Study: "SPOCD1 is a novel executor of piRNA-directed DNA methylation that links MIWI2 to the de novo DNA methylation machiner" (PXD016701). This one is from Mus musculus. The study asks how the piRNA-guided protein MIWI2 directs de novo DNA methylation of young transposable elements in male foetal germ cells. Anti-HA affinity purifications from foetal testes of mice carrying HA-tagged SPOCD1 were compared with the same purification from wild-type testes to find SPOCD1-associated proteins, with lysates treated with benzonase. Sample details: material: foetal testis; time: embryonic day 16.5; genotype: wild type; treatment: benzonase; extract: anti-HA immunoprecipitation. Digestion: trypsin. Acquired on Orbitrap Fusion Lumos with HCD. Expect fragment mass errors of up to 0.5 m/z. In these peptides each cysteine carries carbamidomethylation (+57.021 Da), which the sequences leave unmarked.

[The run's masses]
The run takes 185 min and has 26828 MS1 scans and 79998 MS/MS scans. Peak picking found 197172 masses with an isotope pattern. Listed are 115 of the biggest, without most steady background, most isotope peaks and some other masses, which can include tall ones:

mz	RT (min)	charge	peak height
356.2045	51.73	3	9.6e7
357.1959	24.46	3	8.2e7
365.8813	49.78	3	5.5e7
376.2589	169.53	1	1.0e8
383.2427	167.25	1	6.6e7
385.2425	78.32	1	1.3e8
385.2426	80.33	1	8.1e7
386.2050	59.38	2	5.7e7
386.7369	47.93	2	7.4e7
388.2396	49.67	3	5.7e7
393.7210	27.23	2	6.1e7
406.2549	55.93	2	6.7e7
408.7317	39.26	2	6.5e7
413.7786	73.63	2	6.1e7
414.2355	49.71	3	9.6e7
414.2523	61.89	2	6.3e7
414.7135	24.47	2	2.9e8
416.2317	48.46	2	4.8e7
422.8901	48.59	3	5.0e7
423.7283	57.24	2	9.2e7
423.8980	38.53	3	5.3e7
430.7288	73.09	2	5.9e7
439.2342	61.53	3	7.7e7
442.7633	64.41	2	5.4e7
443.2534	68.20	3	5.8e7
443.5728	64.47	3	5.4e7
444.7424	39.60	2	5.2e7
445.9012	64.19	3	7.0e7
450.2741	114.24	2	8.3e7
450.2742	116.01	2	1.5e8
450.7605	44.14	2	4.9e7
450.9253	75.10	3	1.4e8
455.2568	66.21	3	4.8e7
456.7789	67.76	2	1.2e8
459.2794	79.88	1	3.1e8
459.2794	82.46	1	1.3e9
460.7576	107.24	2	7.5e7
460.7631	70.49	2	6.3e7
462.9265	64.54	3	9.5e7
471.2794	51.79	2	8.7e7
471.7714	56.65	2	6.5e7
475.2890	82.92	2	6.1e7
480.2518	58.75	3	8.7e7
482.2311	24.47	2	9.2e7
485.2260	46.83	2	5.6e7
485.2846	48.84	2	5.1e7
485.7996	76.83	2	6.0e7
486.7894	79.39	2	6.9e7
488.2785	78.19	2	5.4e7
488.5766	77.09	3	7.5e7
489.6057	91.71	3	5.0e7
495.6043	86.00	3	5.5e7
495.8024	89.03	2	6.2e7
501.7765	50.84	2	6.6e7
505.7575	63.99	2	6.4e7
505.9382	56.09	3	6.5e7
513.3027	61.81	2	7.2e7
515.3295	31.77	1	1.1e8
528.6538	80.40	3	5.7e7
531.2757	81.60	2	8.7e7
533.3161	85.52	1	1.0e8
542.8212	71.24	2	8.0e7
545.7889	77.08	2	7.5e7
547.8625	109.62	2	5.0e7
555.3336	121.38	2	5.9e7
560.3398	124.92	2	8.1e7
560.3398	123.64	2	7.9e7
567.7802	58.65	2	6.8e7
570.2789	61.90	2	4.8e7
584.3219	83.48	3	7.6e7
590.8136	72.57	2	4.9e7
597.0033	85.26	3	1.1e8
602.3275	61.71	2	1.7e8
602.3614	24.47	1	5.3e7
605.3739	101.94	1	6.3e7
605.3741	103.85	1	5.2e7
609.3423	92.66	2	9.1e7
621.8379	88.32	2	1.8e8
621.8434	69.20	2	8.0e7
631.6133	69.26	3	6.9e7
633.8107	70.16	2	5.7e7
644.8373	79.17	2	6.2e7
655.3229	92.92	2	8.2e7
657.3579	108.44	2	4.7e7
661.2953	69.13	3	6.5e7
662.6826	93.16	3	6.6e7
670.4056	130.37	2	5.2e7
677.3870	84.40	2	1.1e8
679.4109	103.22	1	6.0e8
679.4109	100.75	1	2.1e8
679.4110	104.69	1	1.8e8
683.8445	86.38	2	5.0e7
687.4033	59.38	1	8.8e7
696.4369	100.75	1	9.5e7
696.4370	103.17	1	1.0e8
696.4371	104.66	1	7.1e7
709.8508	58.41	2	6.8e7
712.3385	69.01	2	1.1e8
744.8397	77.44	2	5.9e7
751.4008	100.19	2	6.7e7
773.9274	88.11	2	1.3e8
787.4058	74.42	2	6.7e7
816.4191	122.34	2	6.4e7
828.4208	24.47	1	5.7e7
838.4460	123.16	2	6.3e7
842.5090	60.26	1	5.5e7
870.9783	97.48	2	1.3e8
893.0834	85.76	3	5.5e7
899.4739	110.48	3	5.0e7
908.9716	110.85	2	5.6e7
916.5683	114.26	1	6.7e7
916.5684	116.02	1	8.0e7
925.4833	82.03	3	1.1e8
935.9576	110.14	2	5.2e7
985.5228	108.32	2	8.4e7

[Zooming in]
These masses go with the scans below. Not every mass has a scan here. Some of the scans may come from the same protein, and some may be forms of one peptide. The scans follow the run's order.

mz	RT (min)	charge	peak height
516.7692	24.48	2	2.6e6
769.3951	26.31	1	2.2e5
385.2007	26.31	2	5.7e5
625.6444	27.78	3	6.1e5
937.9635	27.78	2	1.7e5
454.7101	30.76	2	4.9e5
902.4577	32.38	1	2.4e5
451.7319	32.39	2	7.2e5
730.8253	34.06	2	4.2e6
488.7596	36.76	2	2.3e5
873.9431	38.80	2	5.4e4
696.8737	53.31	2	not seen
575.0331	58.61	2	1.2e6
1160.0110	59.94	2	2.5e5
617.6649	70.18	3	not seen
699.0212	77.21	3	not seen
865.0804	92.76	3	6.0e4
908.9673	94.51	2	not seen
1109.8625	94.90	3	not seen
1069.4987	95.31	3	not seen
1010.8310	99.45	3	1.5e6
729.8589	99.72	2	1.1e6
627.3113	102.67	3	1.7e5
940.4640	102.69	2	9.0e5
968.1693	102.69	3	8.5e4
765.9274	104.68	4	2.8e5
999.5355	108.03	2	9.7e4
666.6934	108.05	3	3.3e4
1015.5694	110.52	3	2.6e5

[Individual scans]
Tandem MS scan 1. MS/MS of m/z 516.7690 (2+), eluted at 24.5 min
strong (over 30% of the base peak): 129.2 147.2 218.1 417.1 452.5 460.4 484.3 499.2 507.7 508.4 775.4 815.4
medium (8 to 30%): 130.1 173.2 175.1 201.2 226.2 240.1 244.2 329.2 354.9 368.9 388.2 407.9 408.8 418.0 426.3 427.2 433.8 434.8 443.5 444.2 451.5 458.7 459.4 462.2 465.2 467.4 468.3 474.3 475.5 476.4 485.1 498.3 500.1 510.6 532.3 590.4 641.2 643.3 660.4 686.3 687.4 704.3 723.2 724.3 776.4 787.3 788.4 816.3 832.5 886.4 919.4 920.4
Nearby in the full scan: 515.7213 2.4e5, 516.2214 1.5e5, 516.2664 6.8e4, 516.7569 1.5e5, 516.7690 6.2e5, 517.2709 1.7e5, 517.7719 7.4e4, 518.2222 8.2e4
Candidates, best first:
* LSQNKDEAK | 99%
Labelled peaks: {"147.2": "y1", "218.1": "y2", "462.2": "y4", "590.4": "y5", "704.3": "y6", "832.5": "y7", "417.1": "y7 2+", "919.4": "y8", "460.4": "y8 2+", "201.2": "b2", "329.2": "b3", "686.3": "b6", "815.4": "b7", "886.4": "b8", "129.2": "y1-H2O", "173.2": "a2", "507.7": "precursor-H2O 2+", "816.3": "b7 isotope", "920.4": "y8 isotope"}

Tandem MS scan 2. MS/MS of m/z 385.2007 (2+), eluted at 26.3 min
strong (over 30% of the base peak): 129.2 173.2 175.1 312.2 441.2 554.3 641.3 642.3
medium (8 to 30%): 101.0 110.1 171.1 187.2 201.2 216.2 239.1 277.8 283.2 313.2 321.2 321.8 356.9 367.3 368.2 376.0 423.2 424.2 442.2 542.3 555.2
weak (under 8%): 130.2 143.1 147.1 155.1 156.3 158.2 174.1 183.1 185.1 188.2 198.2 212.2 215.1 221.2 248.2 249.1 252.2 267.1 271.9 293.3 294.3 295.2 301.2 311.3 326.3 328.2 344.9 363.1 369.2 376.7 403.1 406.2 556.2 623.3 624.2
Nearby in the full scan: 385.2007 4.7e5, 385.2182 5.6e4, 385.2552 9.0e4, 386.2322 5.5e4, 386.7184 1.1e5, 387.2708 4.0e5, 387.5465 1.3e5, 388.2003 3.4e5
Candidates, best first:
* GASIEHR | 99%
Labelled peaks: {"175.1": "y1", "312.2": "y2", "441.2": "y3", "554.3": "y4", "277.8": "y4 2+", "641.3": "y5", "321.2": "y5 2+", "356.9": "y6 2+", "129.2": "b2", "216.2": "b3", "158.2": "y1-NH3", "294.3": "y2-H2O", "295.2": "y2-NH3", "423.2": "y3-H2O", "623.3": "y5-H2O", "198.2": "b3-H2O", "101.0": "a2", "301.2": "a4", "110.1": "Imm-H", "442.2": "y3 isotope", "642.3": "y5 isotope"}

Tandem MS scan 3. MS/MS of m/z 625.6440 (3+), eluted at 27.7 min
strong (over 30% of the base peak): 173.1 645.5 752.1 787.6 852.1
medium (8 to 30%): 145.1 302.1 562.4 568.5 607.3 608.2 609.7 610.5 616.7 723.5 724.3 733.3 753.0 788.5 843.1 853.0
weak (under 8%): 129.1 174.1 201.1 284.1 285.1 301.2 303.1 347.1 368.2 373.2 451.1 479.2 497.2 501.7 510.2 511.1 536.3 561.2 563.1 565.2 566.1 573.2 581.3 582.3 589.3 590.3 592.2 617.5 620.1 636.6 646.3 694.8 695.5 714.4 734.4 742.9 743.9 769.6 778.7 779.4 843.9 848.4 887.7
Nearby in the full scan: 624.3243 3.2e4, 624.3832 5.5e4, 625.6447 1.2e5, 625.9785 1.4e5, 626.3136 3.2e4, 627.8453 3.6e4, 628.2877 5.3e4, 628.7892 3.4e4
Candidates, best first:
* TAEAGGVAGKGQDGSGGKAEK | 99%
Labelled peaks: {"347.1": "y3", "589.3": "y6", "733.3": "y8", "848.4": "y9", "581.3": "y12 2+", "609.7": "y13 2+", "645.5": "y14 2+", "723.5": "y16 2+", "752.1": "y17 2+", "787.6": "y18 2+", "852.1": "y19 2+", "568.5": "y19 3+", "887.7": "y20 2+", "173.1": "b2", "302.1": "b3", "373.2": "b4", "843.1": "y19-H2O 2+", "284.1": "b3-H2O", "145.1": "a2", "734.4": "y8 isotope"}

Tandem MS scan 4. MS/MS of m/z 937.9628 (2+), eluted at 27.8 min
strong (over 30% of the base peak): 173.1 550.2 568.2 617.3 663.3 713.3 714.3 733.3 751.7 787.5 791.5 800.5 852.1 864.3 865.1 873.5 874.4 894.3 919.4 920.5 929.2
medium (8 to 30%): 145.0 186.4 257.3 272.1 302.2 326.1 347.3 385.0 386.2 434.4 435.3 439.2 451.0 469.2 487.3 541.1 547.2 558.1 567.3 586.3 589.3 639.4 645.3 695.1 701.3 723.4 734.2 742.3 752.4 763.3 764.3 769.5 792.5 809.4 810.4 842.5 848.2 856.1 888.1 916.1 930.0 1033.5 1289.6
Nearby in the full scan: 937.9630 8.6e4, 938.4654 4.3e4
Same neutral mass as scan 3, in a different charge state and at about the same time. The peaks in common include scan 3's y3, y6, y8, y9, y14 2+, y16 2+, y18 2+ and y19 2+.
Candidates, best first:
* TAEAGGVAGKGQDGSGGKAEK | 99%
Labelled peaks: {"347.3": "y3", "589.3": "y6", "733.3": "y8", "848.2": "y9", "1033.5": "y11", "1289.6": "y14", "645.3": "y14 2+", "695.1": "y15 2+", "723.4": "y16 2+", "787.5": "y18 2+", "852.1": "y19 2+", "173.1": "b2", "302.2": "b3", "487.3": "b6", "586.3": "b7", "842.5": "b10", "800.5": "b19 2+", "865.1": "b20 2+", "469.2": "b6-H2O", "568.2": "b7-H2O", "639.4": "b8-H2O", "145.0": "a2", "929.2": "precursor-H2O 2+", "734.2": "y8 isotope"}

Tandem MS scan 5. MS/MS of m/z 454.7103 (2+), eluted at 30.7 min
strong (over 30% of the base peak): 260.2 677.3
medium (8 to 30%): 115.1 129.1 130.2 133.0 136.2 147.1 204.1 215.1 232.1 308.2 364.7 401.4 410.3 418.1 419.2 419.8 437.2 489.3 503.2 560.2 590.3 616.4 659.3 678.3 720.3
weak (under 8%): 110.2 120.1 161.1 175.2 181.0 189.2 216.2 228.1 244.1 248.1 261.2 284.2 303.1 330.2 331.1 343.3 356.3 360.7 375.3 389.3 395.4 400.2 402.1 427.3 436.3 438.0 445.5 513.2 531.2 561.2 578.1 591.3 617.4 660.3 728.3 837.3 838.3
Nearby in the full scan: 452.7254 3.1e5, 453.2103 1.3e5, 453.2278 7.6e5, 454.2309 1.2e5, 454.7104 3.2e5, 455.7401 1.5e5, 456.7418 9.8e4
Candidates, best first:
* ACSTNDLK | 99%
Labelled peaks: {"147.1": "y1", "260.2": "y2", "375.3": "y3", "489.3": "y4", "590.3": "y5", "677.3": "y6", "837.3": "y7", "419.2": "y7 2+", "232.1": "b2", "129.1": "y1-H2O", "659.3": "y6-H2O", "215.1": "b2-NH3", "204.1": "a2", "591.3": "y5 isotope", "678.3": "y6 isotope", "838.3": "y7 isotope"}

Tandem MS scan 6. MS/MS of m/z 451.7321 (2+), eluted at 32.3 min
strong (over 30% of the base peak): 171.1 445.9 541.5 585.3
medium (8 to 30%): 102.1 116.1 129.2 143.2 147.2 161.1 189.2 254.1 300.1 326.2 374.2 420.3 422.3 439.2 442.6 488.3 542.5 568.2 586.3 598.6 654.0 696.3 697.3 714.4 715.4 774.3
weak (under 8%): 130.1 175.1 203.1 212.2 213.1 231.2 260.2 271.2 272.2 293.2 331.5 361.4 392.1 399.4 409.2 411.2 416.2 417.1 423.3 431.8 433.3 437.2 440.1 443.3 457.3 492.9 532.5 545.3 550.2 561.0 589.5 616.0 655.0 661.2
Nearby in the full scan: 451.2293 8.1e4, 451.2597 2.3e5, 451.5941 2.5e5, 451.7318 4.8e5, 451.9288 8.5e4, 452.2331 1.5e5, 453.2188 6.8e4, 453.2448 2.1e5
Candidates, best first:
* TSESHITK | 95%
Labelled peaks: {"147.2": "y1", "361.4": "y3", "585.3": "y5", "714.4": "y6", "189.2": "b2", "129.2": "y1-H2O", "231.2": "y2-NH3", "568.2": "y5-NH3", "696.3": "y6-H2O", "171.1": "b2-H2O", "300.1": "b3-H2O", "161.1": "a2", "586.3": "y5 isotope", "697.3": "y6-H2O isotope", "715.4": "y6 isotope"}

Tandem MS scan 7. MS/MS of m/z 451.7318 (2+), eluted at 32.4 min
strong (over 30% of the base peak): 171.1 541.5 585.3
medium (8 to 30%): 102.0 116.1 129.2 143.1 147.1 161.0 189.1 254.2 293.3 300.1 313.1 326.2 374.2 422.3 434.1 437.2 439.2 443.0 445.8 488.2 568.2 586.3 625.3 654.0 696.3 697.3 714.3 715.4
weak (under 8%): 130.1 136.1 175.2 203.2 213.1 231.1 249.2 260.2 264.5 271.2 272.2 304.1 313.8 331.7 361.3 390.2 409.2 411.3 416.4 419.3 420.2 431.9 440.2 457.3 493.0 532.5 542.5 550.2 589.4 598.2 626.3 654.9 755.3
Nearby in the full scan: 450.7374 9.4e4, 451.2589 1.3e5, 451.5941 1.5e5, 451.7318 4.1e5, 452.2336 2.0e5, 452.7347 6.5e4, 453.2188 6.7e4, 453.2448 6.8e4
The same precursor as scan 6 and at about the same time. Shared peaks include scan 6's b2, y1, y3, y5 and y6.
Candidates, best first:
* TSESHITK | 98%
Labelled peaks: {"147.1": "y1", "361.3": "y3", "585.3": "y5", "293.3": "y5 2+", "714.3": "y6", "189.1": "b2", "129.2": "y1-H2O", "231.1": "y2-NH3", "568.2": "y5-NH3", "696.3": "y6-H2O", "171.1": "b2-H2O", "300.1": "b3-H2O", "161.0": "a2", "443.0": "precursor-H2O 2+", "586.3": "y5 isotope", "697.3": "y6-H2O isotope", "715.4": "y6 isotope"}

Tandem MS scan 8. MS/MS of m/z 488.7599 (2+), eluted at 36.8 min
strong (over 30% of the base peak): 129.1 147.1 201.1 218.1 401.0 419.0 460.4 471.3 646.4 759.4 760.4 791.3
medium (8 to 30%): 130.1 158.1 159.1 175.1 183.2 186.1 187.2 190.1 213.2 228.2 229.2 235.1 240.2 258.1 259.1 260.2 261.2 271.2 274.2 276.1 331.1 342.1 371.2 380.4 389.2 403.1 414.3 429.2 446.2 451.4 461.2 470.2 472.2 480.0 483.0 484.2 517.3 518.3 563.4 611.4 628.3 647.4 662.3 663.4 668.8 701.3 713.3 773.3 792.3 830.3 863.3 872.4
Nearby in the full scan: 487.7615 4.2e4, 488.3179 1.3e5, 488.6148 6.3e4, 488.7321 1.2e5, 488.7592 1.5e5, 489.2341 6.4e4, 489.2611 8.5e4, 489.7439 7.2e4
Candidates, best first:
* GCLEKIEK | 99%
Labelled peaks: {"147.1": "y1", "276.1": "y2", "389.2": "y3", "517.3": "y4", "646.4": "y5", "759.4": "y6", "380.4": "y6 2+", "218.1": "b2", "331.1": "b3", "701.3": "b6", "830.3": "b7", "129.1": "y1-H2O", "258.1": "y2-H2O", "190.1": "a2", "371.2": "y3-H2O or y6-H2O 2+", "460.4": "y7 2+ or b4", "480.0": "precursor-H2O 2+", "518.3": "y4 isotope", "647.4": "y5 isotope", "760.4": "y6 isotope"}

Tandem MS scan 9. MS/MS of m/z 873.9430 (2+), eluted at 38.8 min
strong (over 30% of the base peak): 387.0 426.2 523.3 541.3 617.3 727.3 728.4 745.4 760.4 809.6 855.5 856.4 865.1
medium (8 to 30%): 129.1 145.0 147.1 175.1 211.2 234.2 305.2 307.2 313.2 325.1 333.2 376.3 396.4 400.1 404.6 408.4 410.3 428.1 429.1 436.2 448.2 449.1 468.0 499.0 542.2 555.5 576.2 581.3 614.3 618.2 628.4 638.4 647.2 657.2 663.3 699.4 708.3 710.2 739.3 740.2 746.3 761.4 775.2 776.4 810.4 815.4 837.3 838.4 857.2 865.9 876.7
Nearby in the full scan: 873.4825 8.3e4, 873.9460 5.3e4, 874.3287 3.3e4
Candidates, best first:
* KSNNHASAVVTTTMASK | 99%
Labelled peaks: {"147.1": "y1", "234.2": "y2", "305.2": "y3", "436.2": "y4", "638.4": "y6", "838.4": "y8", "581.3": "b5", "129.1": "y1-H2O", "313.2": "b3-NH3", "426.2": "b4-H2O", "739.3": "y7 or b7", "865.1": "precursor-H2O 2+"}

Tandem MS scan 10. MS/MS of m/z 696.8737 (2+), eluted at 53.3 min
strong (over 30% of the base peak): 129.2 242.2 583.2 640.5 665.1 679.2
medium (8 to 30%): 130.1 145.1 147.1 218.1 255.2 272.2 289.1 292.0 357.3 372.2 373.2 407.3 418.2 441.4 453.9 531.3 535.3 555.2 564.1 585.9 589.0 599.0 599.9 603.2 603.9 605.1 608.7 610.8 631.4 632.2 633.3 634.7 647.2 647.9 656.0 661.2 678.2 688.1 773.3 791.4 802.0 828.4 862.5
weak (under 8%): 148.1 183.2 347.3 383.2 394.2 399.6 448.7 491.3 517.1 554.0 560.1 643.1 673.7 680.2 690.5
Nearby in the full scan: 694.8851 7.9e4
Candidates, best first:
* LKDGSTM(+15.99)LIEAAK | 99%
Labelled peaks: {"147.1": "y1", "218.1": "y2", "289.1": "y3", "418.2": "y4", "531.3": "y5", "791.4": "y7", "640.5": "y12 2+", "242.2": "b2", "357.3": "b3", "862.5": "b8", "129.2": "y1-H2O", "272.2": "y3-NH3", "688.1": "precursor-H2O 2+"}

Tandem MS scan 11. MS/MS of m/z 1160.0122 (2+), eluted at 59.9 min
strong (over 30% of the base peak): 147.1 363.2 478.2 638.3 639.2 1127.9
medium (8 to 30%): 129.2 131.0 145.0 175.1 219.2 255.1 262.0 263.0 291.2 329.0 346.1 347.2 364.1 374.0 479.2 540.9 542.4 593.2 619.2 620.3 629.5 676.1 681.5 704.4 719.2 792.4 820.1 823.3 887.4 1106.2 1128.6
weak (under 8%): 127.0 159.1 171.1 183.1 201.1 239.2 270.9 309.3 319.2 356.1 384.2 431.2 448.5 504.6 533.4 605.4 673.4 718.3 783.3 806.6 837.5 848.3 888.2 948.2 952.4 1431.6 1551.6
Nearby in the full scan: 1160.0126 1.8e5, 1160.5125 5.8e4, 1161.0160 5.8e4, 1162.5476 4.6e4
Candidates, best first:
* TGSQGQCTQVRVEFM(+15.99)DDTSR at M+1 | 99%
Labelled peaks: {"175.1": "y1", "262.0": "y2", "363.2": "y3", "478.2": "y4", "593.2": "y5", "887.4": "y7", "159.1": "b2", "374.0": "b4", "431.2": "b5", "719.2": "b7", "820.1": "b8", "948.2": "b9", "1431.6": "b13", "356.1": "b4-H2O", "131.0": "a2", "346.1": "a4 or y3-NH3", "364.1": "y3 isotope", "479.2": "y4 isotope", "888.2": "y7 isotope"}

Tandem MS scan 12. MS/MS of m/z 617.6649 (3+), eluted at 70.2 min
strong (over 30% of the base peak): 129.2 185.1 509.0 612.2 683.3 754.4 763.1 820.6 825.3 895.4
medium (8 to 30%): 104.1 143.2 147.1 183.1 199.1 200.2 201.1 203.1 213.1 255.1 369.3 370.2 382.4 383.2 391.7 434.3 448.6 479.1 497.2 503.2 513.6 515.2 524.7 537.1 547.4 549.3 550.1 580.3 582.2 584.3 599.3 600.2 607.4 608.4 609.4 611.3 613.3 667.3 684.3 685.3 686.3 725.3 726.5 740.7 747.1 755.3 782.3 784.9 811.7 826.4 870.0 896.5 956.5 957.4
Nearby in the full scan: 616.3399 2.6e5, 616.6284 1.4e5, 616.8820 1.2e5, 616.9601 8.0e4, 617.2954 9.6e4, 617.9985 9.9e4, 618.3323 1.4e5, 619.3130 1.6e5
Candidates, best first:
* GIKGDITPLMAAAN(+0.98)GGHVK | 95%
Labelled peaks: {"147.1": "y1", "383.2": "y3", "497.2": "y5", "612.2": "y6", "683.3": "y7", "754.4": "y8", "825.3": "y9", "956.5": "y10", "584.3": "b6", "685.3": "b7", "782.3": "b8", "391.7": "b8 2+", "895.4": "b9", "448.6": "b9 2+", "549.3": "b11 2+", "667.3": "b7-H2O", "143.2": "a2", "104.1": "Imm-M", "613.3": "y6 isotope", "684.3": "y7 isotope", "686.3": "b7 isotope", "755.3": "y8 isotope", "826.4": "y9 isotope", "896.5": "b9 isotope"}

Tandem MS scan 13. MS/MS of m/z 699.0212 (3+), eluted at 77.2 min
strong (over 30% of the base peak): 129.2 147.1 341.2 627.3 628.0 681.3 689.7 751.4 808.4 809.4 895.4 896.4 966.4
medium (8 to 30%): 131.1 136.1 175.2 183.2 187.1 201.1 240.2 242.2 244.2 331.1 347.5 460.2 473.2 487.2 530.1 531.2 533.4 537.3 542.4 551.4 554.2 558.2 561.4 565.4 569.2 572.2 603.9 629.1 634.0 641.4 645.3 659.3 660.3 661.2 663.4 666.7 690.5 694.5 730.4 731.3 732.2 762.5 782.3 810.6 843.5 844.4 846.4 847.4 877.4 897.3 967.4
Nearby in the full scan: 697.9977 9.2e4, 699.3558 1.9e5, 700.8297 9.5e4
Candidates, best first:
* AKTGLTPLM(+15.99)EAASGGYAEVGR | 99%
Labelled peaks: {"175.2": "y1", "331.1": "y3", "460.2": "y4", "531.2": "y5", "694.5": "y6", "751.4": "y7", "808.4": "y8", "895.4": "y9", "966.4": "y10", "762.5": "y15 2+", "572.2": "b6", "530.1": "b10 2+", "565.4": "b11 2+", "341.2": "b4-NH3", "641.4": "a7", "136.1": "Imm-Y", "809.4": "y8 isotope", "896.4": "y9 isotope", "967.4": "y10 isotope"}

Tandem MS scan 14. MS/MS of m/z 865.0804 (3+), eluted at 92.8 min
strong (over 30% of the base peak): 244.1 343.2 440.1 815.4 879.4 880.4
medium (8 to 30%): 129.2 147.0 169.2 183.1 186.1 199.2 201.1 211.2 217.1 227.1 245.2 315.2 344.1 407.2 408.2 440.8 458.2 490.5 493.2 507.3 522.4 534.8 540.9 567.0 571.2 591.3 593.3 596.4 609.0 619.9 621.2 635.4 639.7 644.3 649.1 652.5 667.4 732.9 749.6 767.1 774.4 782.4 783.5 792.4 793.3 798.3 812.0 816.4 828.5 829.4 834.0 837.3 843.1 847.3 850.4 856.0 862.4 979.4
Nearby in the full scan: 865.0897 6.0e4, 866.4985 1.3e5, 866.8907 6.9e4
Candidates, best first:
* KGPPLGGGEGETESADTMPFVM(+15.99)LTR | 90%
Labelled peaks: {"635.4": "y5", "782.4": "y6", "879.4": "y7", "440.1": "y7 2+", "186.1": "b2", "493.2": "b5", "793.3": "b9", "850.4": "b10", "979.4": "b11", "490.5": "b11 2+", "540.9": "b12 2+", "792.4": "b17 2+", "862.4": "y7-NH3", "880.4": "y7 isotope"}

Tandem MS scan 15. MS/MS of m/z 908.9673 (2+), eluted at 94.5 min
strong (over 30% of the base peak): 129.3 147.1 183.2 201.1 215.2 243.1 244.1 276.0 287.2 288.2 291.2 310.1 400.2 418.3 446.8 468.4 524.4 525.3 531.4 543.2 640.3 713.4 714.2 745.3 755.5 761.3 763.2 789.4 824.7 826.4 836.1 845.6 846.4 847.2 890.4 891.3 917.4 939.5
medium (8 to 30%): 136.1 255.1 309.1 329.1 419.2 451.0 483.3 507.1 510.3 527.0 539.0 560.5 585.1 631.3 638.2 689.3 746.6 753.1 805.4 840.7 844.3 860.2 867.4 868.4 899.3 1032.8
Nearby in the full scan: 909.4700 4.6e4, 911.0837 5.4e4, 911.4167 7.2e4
Candidates, best first:
* ELIENSVDAGATTIDLR | 90%
Labelled peaks: {"288.2": "y2", "789.4": "y7", "846.4": "y8", "917.4": "y9", "844.3": "y16 2+", "243.1": "b2", "215.2": "a2", "847.2": "y8 isotope"}

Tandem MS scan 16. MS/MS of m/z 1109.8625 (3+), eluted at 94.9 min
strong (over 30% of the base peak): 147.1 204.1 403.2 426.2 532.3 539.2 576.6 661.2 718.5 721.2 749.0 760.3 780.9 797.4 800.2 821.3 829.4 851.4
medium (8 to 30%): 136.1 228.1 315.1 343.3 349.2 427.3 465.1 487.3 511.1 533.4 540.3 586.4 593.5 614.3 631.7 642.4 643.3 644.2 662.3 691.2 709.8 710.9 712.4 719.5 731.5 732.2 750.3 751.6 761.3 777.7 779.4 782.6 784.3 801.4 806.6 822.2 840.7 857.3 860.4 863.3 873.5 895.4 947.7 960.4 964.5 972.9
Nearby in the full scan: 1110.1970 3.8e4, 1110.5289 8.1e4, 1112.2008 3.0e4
Candidates, best first:
* SNSHLPANSQDVQGYITNQSPESIVEEAQGK | 99%
Labelled peaks: {"147.1": "y1", "204.1": "y2", "403.2": "y4", "532.3": "y5", "661.2": "y6", "760.3": "y7", "873.5": "y8", "960.4": "y9", "426.2": "b4", "539.2": "b5", "821.3": "b8", "576.6": "b11 2+", "718.5": "b14 2+", "800.2": "b15 2+", "315.1": "y3-NH3", "643.3": "y6-H2O", "136.1": "Imm-Y", "540.3": "b5 isotope", "662.3": "y6 isotope", "761.3": "y7 isotope", "822.2": "b8 isotope"}

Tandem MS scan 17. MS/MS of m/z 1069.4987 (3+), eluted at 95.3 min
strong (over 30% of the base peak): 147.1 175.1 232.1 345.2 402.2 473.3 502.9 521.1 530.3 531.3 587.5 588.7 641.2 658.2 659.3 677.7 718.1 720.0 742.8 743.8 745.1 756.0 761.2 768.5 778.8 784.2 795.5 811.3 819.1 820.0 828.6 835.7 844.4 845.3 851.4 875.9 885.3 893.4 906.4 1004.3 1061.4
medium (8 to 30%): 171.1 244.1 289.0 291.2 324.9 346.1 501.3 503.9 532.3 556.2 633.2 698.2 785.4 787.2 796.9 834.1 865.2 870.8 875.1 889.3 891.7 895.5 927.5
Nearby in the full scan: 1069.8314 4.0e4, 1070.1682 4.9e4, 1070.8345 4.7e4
Candidates, best first:
* VASGNDHLVM(+15.99)LTNDGDLYTLGCGEQGQLGR | 99%
Labelled peaks: {"175.1": "y1", "232.1": "y2", "345.2": "y3", "473.3": "y4", "530.3": "y5", "658.2": "y6", "844.4": "y8", "1004.3": "y9", "502.9": "y9 2+", "1061.4": "y10", "834.1": "y15 2+", "171.1": "b2", "893.4": "b9", "828.6": "b16 2+", "885.3": "b17 2+", "531.3": "y5 isotope", "845.3": "y8 isotope"}

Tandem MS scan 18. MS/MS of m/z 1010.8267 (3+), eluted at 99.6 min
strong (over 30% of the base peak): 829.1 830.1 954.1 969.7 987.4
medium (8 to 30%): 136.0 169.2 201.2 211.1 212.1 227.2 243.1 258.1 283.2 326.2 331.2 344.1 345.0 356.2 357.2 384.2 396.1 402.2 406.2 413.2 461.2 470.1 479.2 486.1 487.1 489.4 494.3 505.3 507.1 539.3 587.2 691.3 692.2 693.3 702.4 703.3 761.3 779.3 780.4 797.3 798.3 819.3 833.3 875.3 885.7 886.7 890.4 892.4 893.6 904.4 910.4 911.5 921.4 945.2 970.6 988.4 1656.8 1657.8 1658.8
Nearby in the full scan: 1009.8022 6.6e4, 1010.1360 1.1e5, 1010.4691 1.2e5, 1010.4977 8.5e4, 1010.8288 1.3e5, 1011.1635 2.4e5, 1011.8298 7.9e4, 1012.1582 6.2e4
Candidates, best first:
* QHFSPLSLLTPCSSASNESPAQSVSSGVR | 90%
Labelled peaks: {"331.2": "y3", "505.3": "y5", "691.3": "y7", "819.3": "y8", "890.4": "y9", "987.4": "y10", "494.3": "y10 2+", "954.1": "y19 2+", "413.2": "b3", "797.3": "b7", "910.4": "b8", "587.2": "y6-NH3", "396.1": "b3-NH3", "692.2": "b6-H2O", "779.3": "b7-H2O", "892.4": "b8-H2O", "969.7": "b18-H2O 2+", "893.6": "b8-H2O isotope", "911.5": "b8 isotope", "988.4": "y10 isotope"}

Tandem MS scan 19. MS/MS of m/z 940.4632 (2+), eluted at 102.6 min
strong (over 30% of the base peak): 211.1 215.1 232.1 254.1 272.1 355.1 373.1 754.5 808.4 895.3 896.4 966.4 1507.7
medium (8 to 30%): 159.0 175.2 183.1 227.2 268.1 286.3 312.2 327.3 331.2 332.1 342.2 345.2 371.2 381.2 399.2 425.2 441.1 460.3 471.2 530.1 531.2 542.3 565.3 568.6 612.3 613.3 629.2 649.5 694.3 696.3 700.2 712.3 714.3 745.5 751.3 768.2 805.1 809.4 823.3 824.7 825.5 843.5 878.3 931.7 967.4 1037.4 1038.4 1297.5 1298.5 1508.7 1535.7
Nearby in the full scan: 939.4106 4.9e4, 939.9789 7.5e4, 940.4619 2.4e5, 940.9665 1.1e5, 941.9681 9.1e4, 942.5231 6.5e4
Compared with scan 13, the neutral mass is about 215.13 Da lighter. The peaks in common include scan 13's y3, y4, y5, y6, y7, y8, y9 and y10.
Candidates, best first:
* TGLTPLMEAASGGYAEVGR | 99%
Labelled peaks: {"175.2": "y1", "232.1": "y2", "331.2": "y3", "460.3": "y4", "531.2": "y5", "694.3": "y6", "751.3": "y7", "808.4": "y8", "895.3": "y9", "966.4": "y10", "1037.4": "y11", "1297.5": "y13", "649.5": "y13 2+", "1507.7": "y15", "754.5": "y15 2+", "805.1": "y16 2+", "159.0": "b2", "272.1": "b3", "373.1": "b4", "714.3": "b7", "843.5": "b8", "215.1": "y2-NH3", "254.1": "b3-H2O", "355.1": "b4-H2O", "565.3": "b6-H2O", "696.3": "b7-H2O", "345.2": "a4", "931.7": "precursor-H2O 2+", "809.4": "y8 isotope", "896.4": "y9 isotope", "967.4": "y10 isotope", "1038.4": "y11 isotope", "1298.5": "y13 isotope", "1508.7": "y15 isotope"}

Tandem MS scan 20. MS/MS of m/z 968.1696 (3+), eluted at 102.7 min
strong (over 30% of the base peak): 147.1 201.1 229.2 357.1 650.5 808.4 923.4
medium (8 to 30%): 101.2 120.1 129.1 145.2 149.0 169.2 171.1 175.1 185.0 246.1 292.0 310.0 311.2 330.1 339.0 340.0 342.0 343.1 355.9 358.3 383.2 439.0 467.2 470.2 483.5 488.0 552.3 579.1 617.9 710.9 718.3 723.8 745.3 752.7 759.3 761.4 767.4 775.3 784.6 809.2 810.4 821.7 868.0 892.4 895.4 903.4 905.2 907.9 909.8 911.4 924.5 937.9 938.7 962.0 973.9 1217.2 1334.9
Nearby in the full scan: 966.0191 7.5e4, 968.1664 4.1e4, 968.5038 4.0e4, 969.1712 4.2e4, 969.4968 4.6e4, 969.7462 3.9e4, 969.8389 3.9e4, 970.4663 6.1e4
Candidates, best first:
* DLQLSGFPVAGNLQSQPVKN(+0.98)GTGPSVYK | 85%
* something unlisted | 15%
Labelled peaks: {"147.1": "y1", "310.0": "y2", "650.5": "y6", "808.4": "y8", "923.4": "y9", "909.8": "y17 2+", "937.9": "y18 2+", "973.9": "y19 2+", "1217.2": "y24 2+", "892.4": "y26 3+", "229.2": "b2", "357.1": "b3", "470.2": "b4", "761.4": "b7", "129.1": "y1-H2O", "868.0": "b17-H2O 2+", "201.1": "a2", "120.1": "Imm-F", "358.3": "b3 isotope", "809.2": "y8 isotope", "924.5": "y9 isotope"}

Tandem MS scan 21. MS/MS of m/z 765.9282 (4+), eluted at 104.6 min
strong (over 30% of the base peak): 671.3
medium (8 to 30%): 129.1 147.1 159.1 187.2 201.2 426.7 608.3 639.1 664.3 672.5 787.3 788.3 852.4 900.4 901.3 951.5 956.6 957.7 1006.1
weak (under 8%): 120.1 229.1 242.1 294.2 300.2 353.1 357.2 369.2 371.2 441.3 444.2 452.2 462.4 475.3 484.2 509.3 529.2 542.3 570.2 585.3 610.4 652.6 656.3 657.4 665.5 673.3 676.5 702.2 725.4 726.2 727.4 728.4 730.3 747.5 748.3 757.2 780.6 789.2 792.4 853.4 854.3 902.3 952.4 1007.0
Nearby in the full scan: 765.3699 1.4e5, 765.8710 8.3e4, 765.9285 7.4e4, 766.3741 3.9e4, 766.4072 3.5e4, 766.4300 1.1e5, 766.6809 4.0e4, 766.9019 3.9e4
Candidates, best first:
* VPVQALPM(+15.99)VVPPQEPDKPPANLAATLPVR | 90%
Labelled peaks: {"371.2": "y3", "484.2": "y4", "585.3": "y5", "656.3": "y6", "727.4": "y7", "957.7": "y18 2+", "1006.1": "y19 2+", "671.3": "y19 3+", "608.3": "b6", "852.4": "b8", "426.7": "b8 2+", "951.5": "b9", "900.4": "y17-NH3 2+ or y17-H2O 2+", "853.4": "b8 isotope", "952.4": "b9 isotope"}

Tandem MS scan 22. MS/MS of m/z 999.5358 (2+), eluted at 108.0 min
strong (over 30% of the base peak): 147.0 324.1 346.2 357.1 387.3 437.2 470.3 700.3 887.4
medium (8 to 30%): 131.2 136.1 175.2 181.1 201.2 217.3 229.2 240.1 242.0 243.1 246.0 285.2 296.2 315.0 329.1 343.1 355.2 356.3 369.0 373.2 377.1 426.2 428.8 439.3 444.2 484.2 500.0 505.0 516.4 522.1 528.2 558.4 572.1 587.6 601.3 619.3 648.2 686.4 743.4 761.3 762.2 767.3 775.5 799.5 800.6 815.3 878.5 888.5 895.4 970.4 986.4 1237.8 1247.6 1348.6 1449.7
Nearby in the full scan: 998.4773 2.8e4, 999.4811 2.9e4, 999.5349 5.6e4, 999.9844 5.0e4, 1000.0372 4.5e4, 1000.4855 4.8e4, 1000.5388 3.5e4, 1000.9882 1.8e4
Relative to scan 20, this peptide measures about 904.43 Da lighter. Shared peaks include scan 20's b3, b4, b7 and y1.
Candidates, best first:
* DLQLSGFPVAGNLQSQPVK | 99%
Labelled peaks: {"147.0": "y1", "246.0": "y2", "343.1": "y3", "558.4": "y5", "686.4": "y6", "799.5": "y7", "970.4": "y9", "1237.8": "y12", "619.3": "y12 2+", "357.1": "b3", "470.3": "b4", "761.3": "b7", "895.4": "y8-H2O", "743.4": "b7-H2O", "201.2": "a2", "329.1": "a3", "229.2": "b2 or y2-NH3"}

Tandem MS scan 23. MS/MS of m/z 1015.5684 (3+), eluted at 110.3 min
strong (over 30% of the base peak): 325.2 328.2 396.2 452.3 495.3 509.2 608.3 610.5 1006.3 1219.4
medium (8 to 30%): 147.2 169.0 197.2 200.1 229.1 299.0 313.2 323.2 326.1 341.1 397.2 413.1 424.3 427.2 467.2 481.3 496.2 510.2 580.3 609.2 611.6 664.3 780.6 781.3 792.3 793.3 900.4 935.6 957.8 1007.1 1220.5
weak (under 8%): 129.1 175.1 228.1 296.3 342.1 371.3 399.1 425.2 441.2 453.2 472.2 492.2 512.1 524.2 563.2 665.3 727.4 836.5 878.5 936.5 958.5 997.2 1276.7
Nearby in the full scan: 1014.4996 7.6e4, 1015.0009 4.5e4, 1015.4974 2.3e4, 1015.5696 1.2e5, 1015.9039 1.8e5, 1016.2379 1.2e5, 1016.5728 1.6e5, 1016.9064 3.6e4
Relative to scan 21, this peptide measures about 16.00 Da lighter. Recurring here: scan 21's b6, y3, y7, y18 2+ and y19 2+. Moved by the same mass: that scan's b8 to 836.5, b9 to 935.6.
Candidates, best first:
* VPVQALPMVVPPQEPDKPPANLAATLPVR | 99%
Labelled peaks: {"175.1": "y1", "371.3": "y3", "727.4": "y7", "610.5": "y12 2+", "780.6": "y15 2+", "957.8": "y18 2+", "1006.3": "y19 2+", "1219.4": "y23 2+", "197.2": "b2", "296.3": "b3", "424.3": "b4", "495.3": "b5", "608.3": "b6", "836.5": "b8", "935.6": "b9", "792.3": "b15 2+", "997.2": "y19-H2O 2+", "169.0": "a2", "580.3": "a6", "467.2": "y4-NH3 or a5", "425.2": "b4 isotope", "496.2": "b5 isotope", "609.2": "b6 isotope"}

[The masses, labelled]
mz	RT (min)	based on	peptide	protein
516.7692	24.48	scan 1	LSQNKDEAK	Parp1
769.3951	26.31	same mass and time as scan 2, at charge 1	GASIEHR	Ankrd17
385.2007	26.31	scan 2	GASIEHR	Ankrd17
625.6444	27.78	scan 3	TAEAGGVAGKGQDGSGGKAEK	Parp1
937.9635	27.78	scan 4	TAEAGGVAGKGQDGSGGKAEK	Parp1
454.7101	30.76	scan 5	ACSTNDLK	Parp1
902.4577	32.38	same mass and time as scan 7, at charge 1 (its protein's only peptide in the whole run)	TSESHITK	Slamf9 (rests on one peptide)
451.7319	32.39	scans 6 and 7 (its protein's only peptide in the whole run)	TSESHITK	Slamf9 (rests on one peptide)
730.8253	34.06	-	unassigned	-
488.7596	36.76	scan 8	GCLEKIEK	Parp1
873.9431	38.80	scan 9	KSNNHASAVVTTTMASK	Ankrd17
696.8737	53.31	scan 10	LKDGSTM(+15.99)LIEAAK	Ankrd17
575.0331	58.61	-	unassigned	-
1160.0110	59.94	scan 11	TGSQGQCTQVRVEFM(+15.99)DDTSR at M+1	Rps28
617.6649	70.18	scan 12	GIKGDITPLMAAAN(+0.98)GGHVK	Ankrd17
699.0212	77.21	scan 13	AKTGLTPLM(+15.99)EAASGGYAEVGR	Ankrd17
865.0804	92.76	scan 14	KGPPLGGGEGETESADTMPFVM(+15.99)LTR	Upf2
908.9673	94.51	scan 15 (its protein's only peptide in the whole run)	ELIENSVDAGATTIDLR	Pms2 (rests on one peptide)
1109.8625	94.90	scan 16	SNSHLPANSQDVQGYITNQSPESIVEEAQGK	Ankrd17
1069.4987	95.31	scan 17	VASGNDHLVM(+15.99)LTNDGDLYTLGCGEQGQLGR	Rcc1
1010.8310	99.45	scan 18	QHFSPLSLLTPCSSASNESPAQSVSSGVR	Ankrd17
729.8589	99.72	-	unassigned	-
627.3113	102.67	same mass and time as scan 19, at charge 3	TGLTPLMEAASGGYAEVGR	Ankrd17
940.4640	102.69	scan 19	TGLTPLMEAASGGYAEVGR	Ankrd17
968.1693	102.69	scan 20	DLQLSGFPVAGNLQSQPVKN(+0.98)GTGPSVYK	Gpbp1
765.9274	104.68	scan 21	VPVQALPM(+15.99)VVPPQEPDKPPANLAATLPVR	Ankrd17
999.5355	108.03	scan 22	DLQLSGFPVAGNLQSQPVK	Gpbp1
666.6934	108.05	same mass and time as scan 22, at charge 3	DLQLSGFPVAGNLQSQPVK	Gpbp1
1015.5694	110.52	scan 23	VPVQALPMVVPPQEPDKPPANLAATLPVR	Ankrd17

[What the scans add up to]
- Scans 1, 3, 4, 5 and 8: 4 peptides of Poly [ADP-ribose] polymerase 1 (Parp1, P11103). These scans cover residues 88-108, 127-134, 255-262 and 401-409 of its 1013 residues.
- Scans 2, 9, 10, 12, 13, 16, 18, 19, 21 and 23: 9 peptides of Ankyrin repeat domain-containing protein 17 (Ankrd17, Q99NH0). These scans cover residues 293-311, 690-702, 743-771, 780-810, 1102-1108, 1278-1298, 1630-1646 and 2370-2398 of its 2603 residues.
- Scans 20 and 22: 2 peptides of Vasculin (Gpbp1, Q6NXH3). These scans cover residues 182-209 of its 473 residues.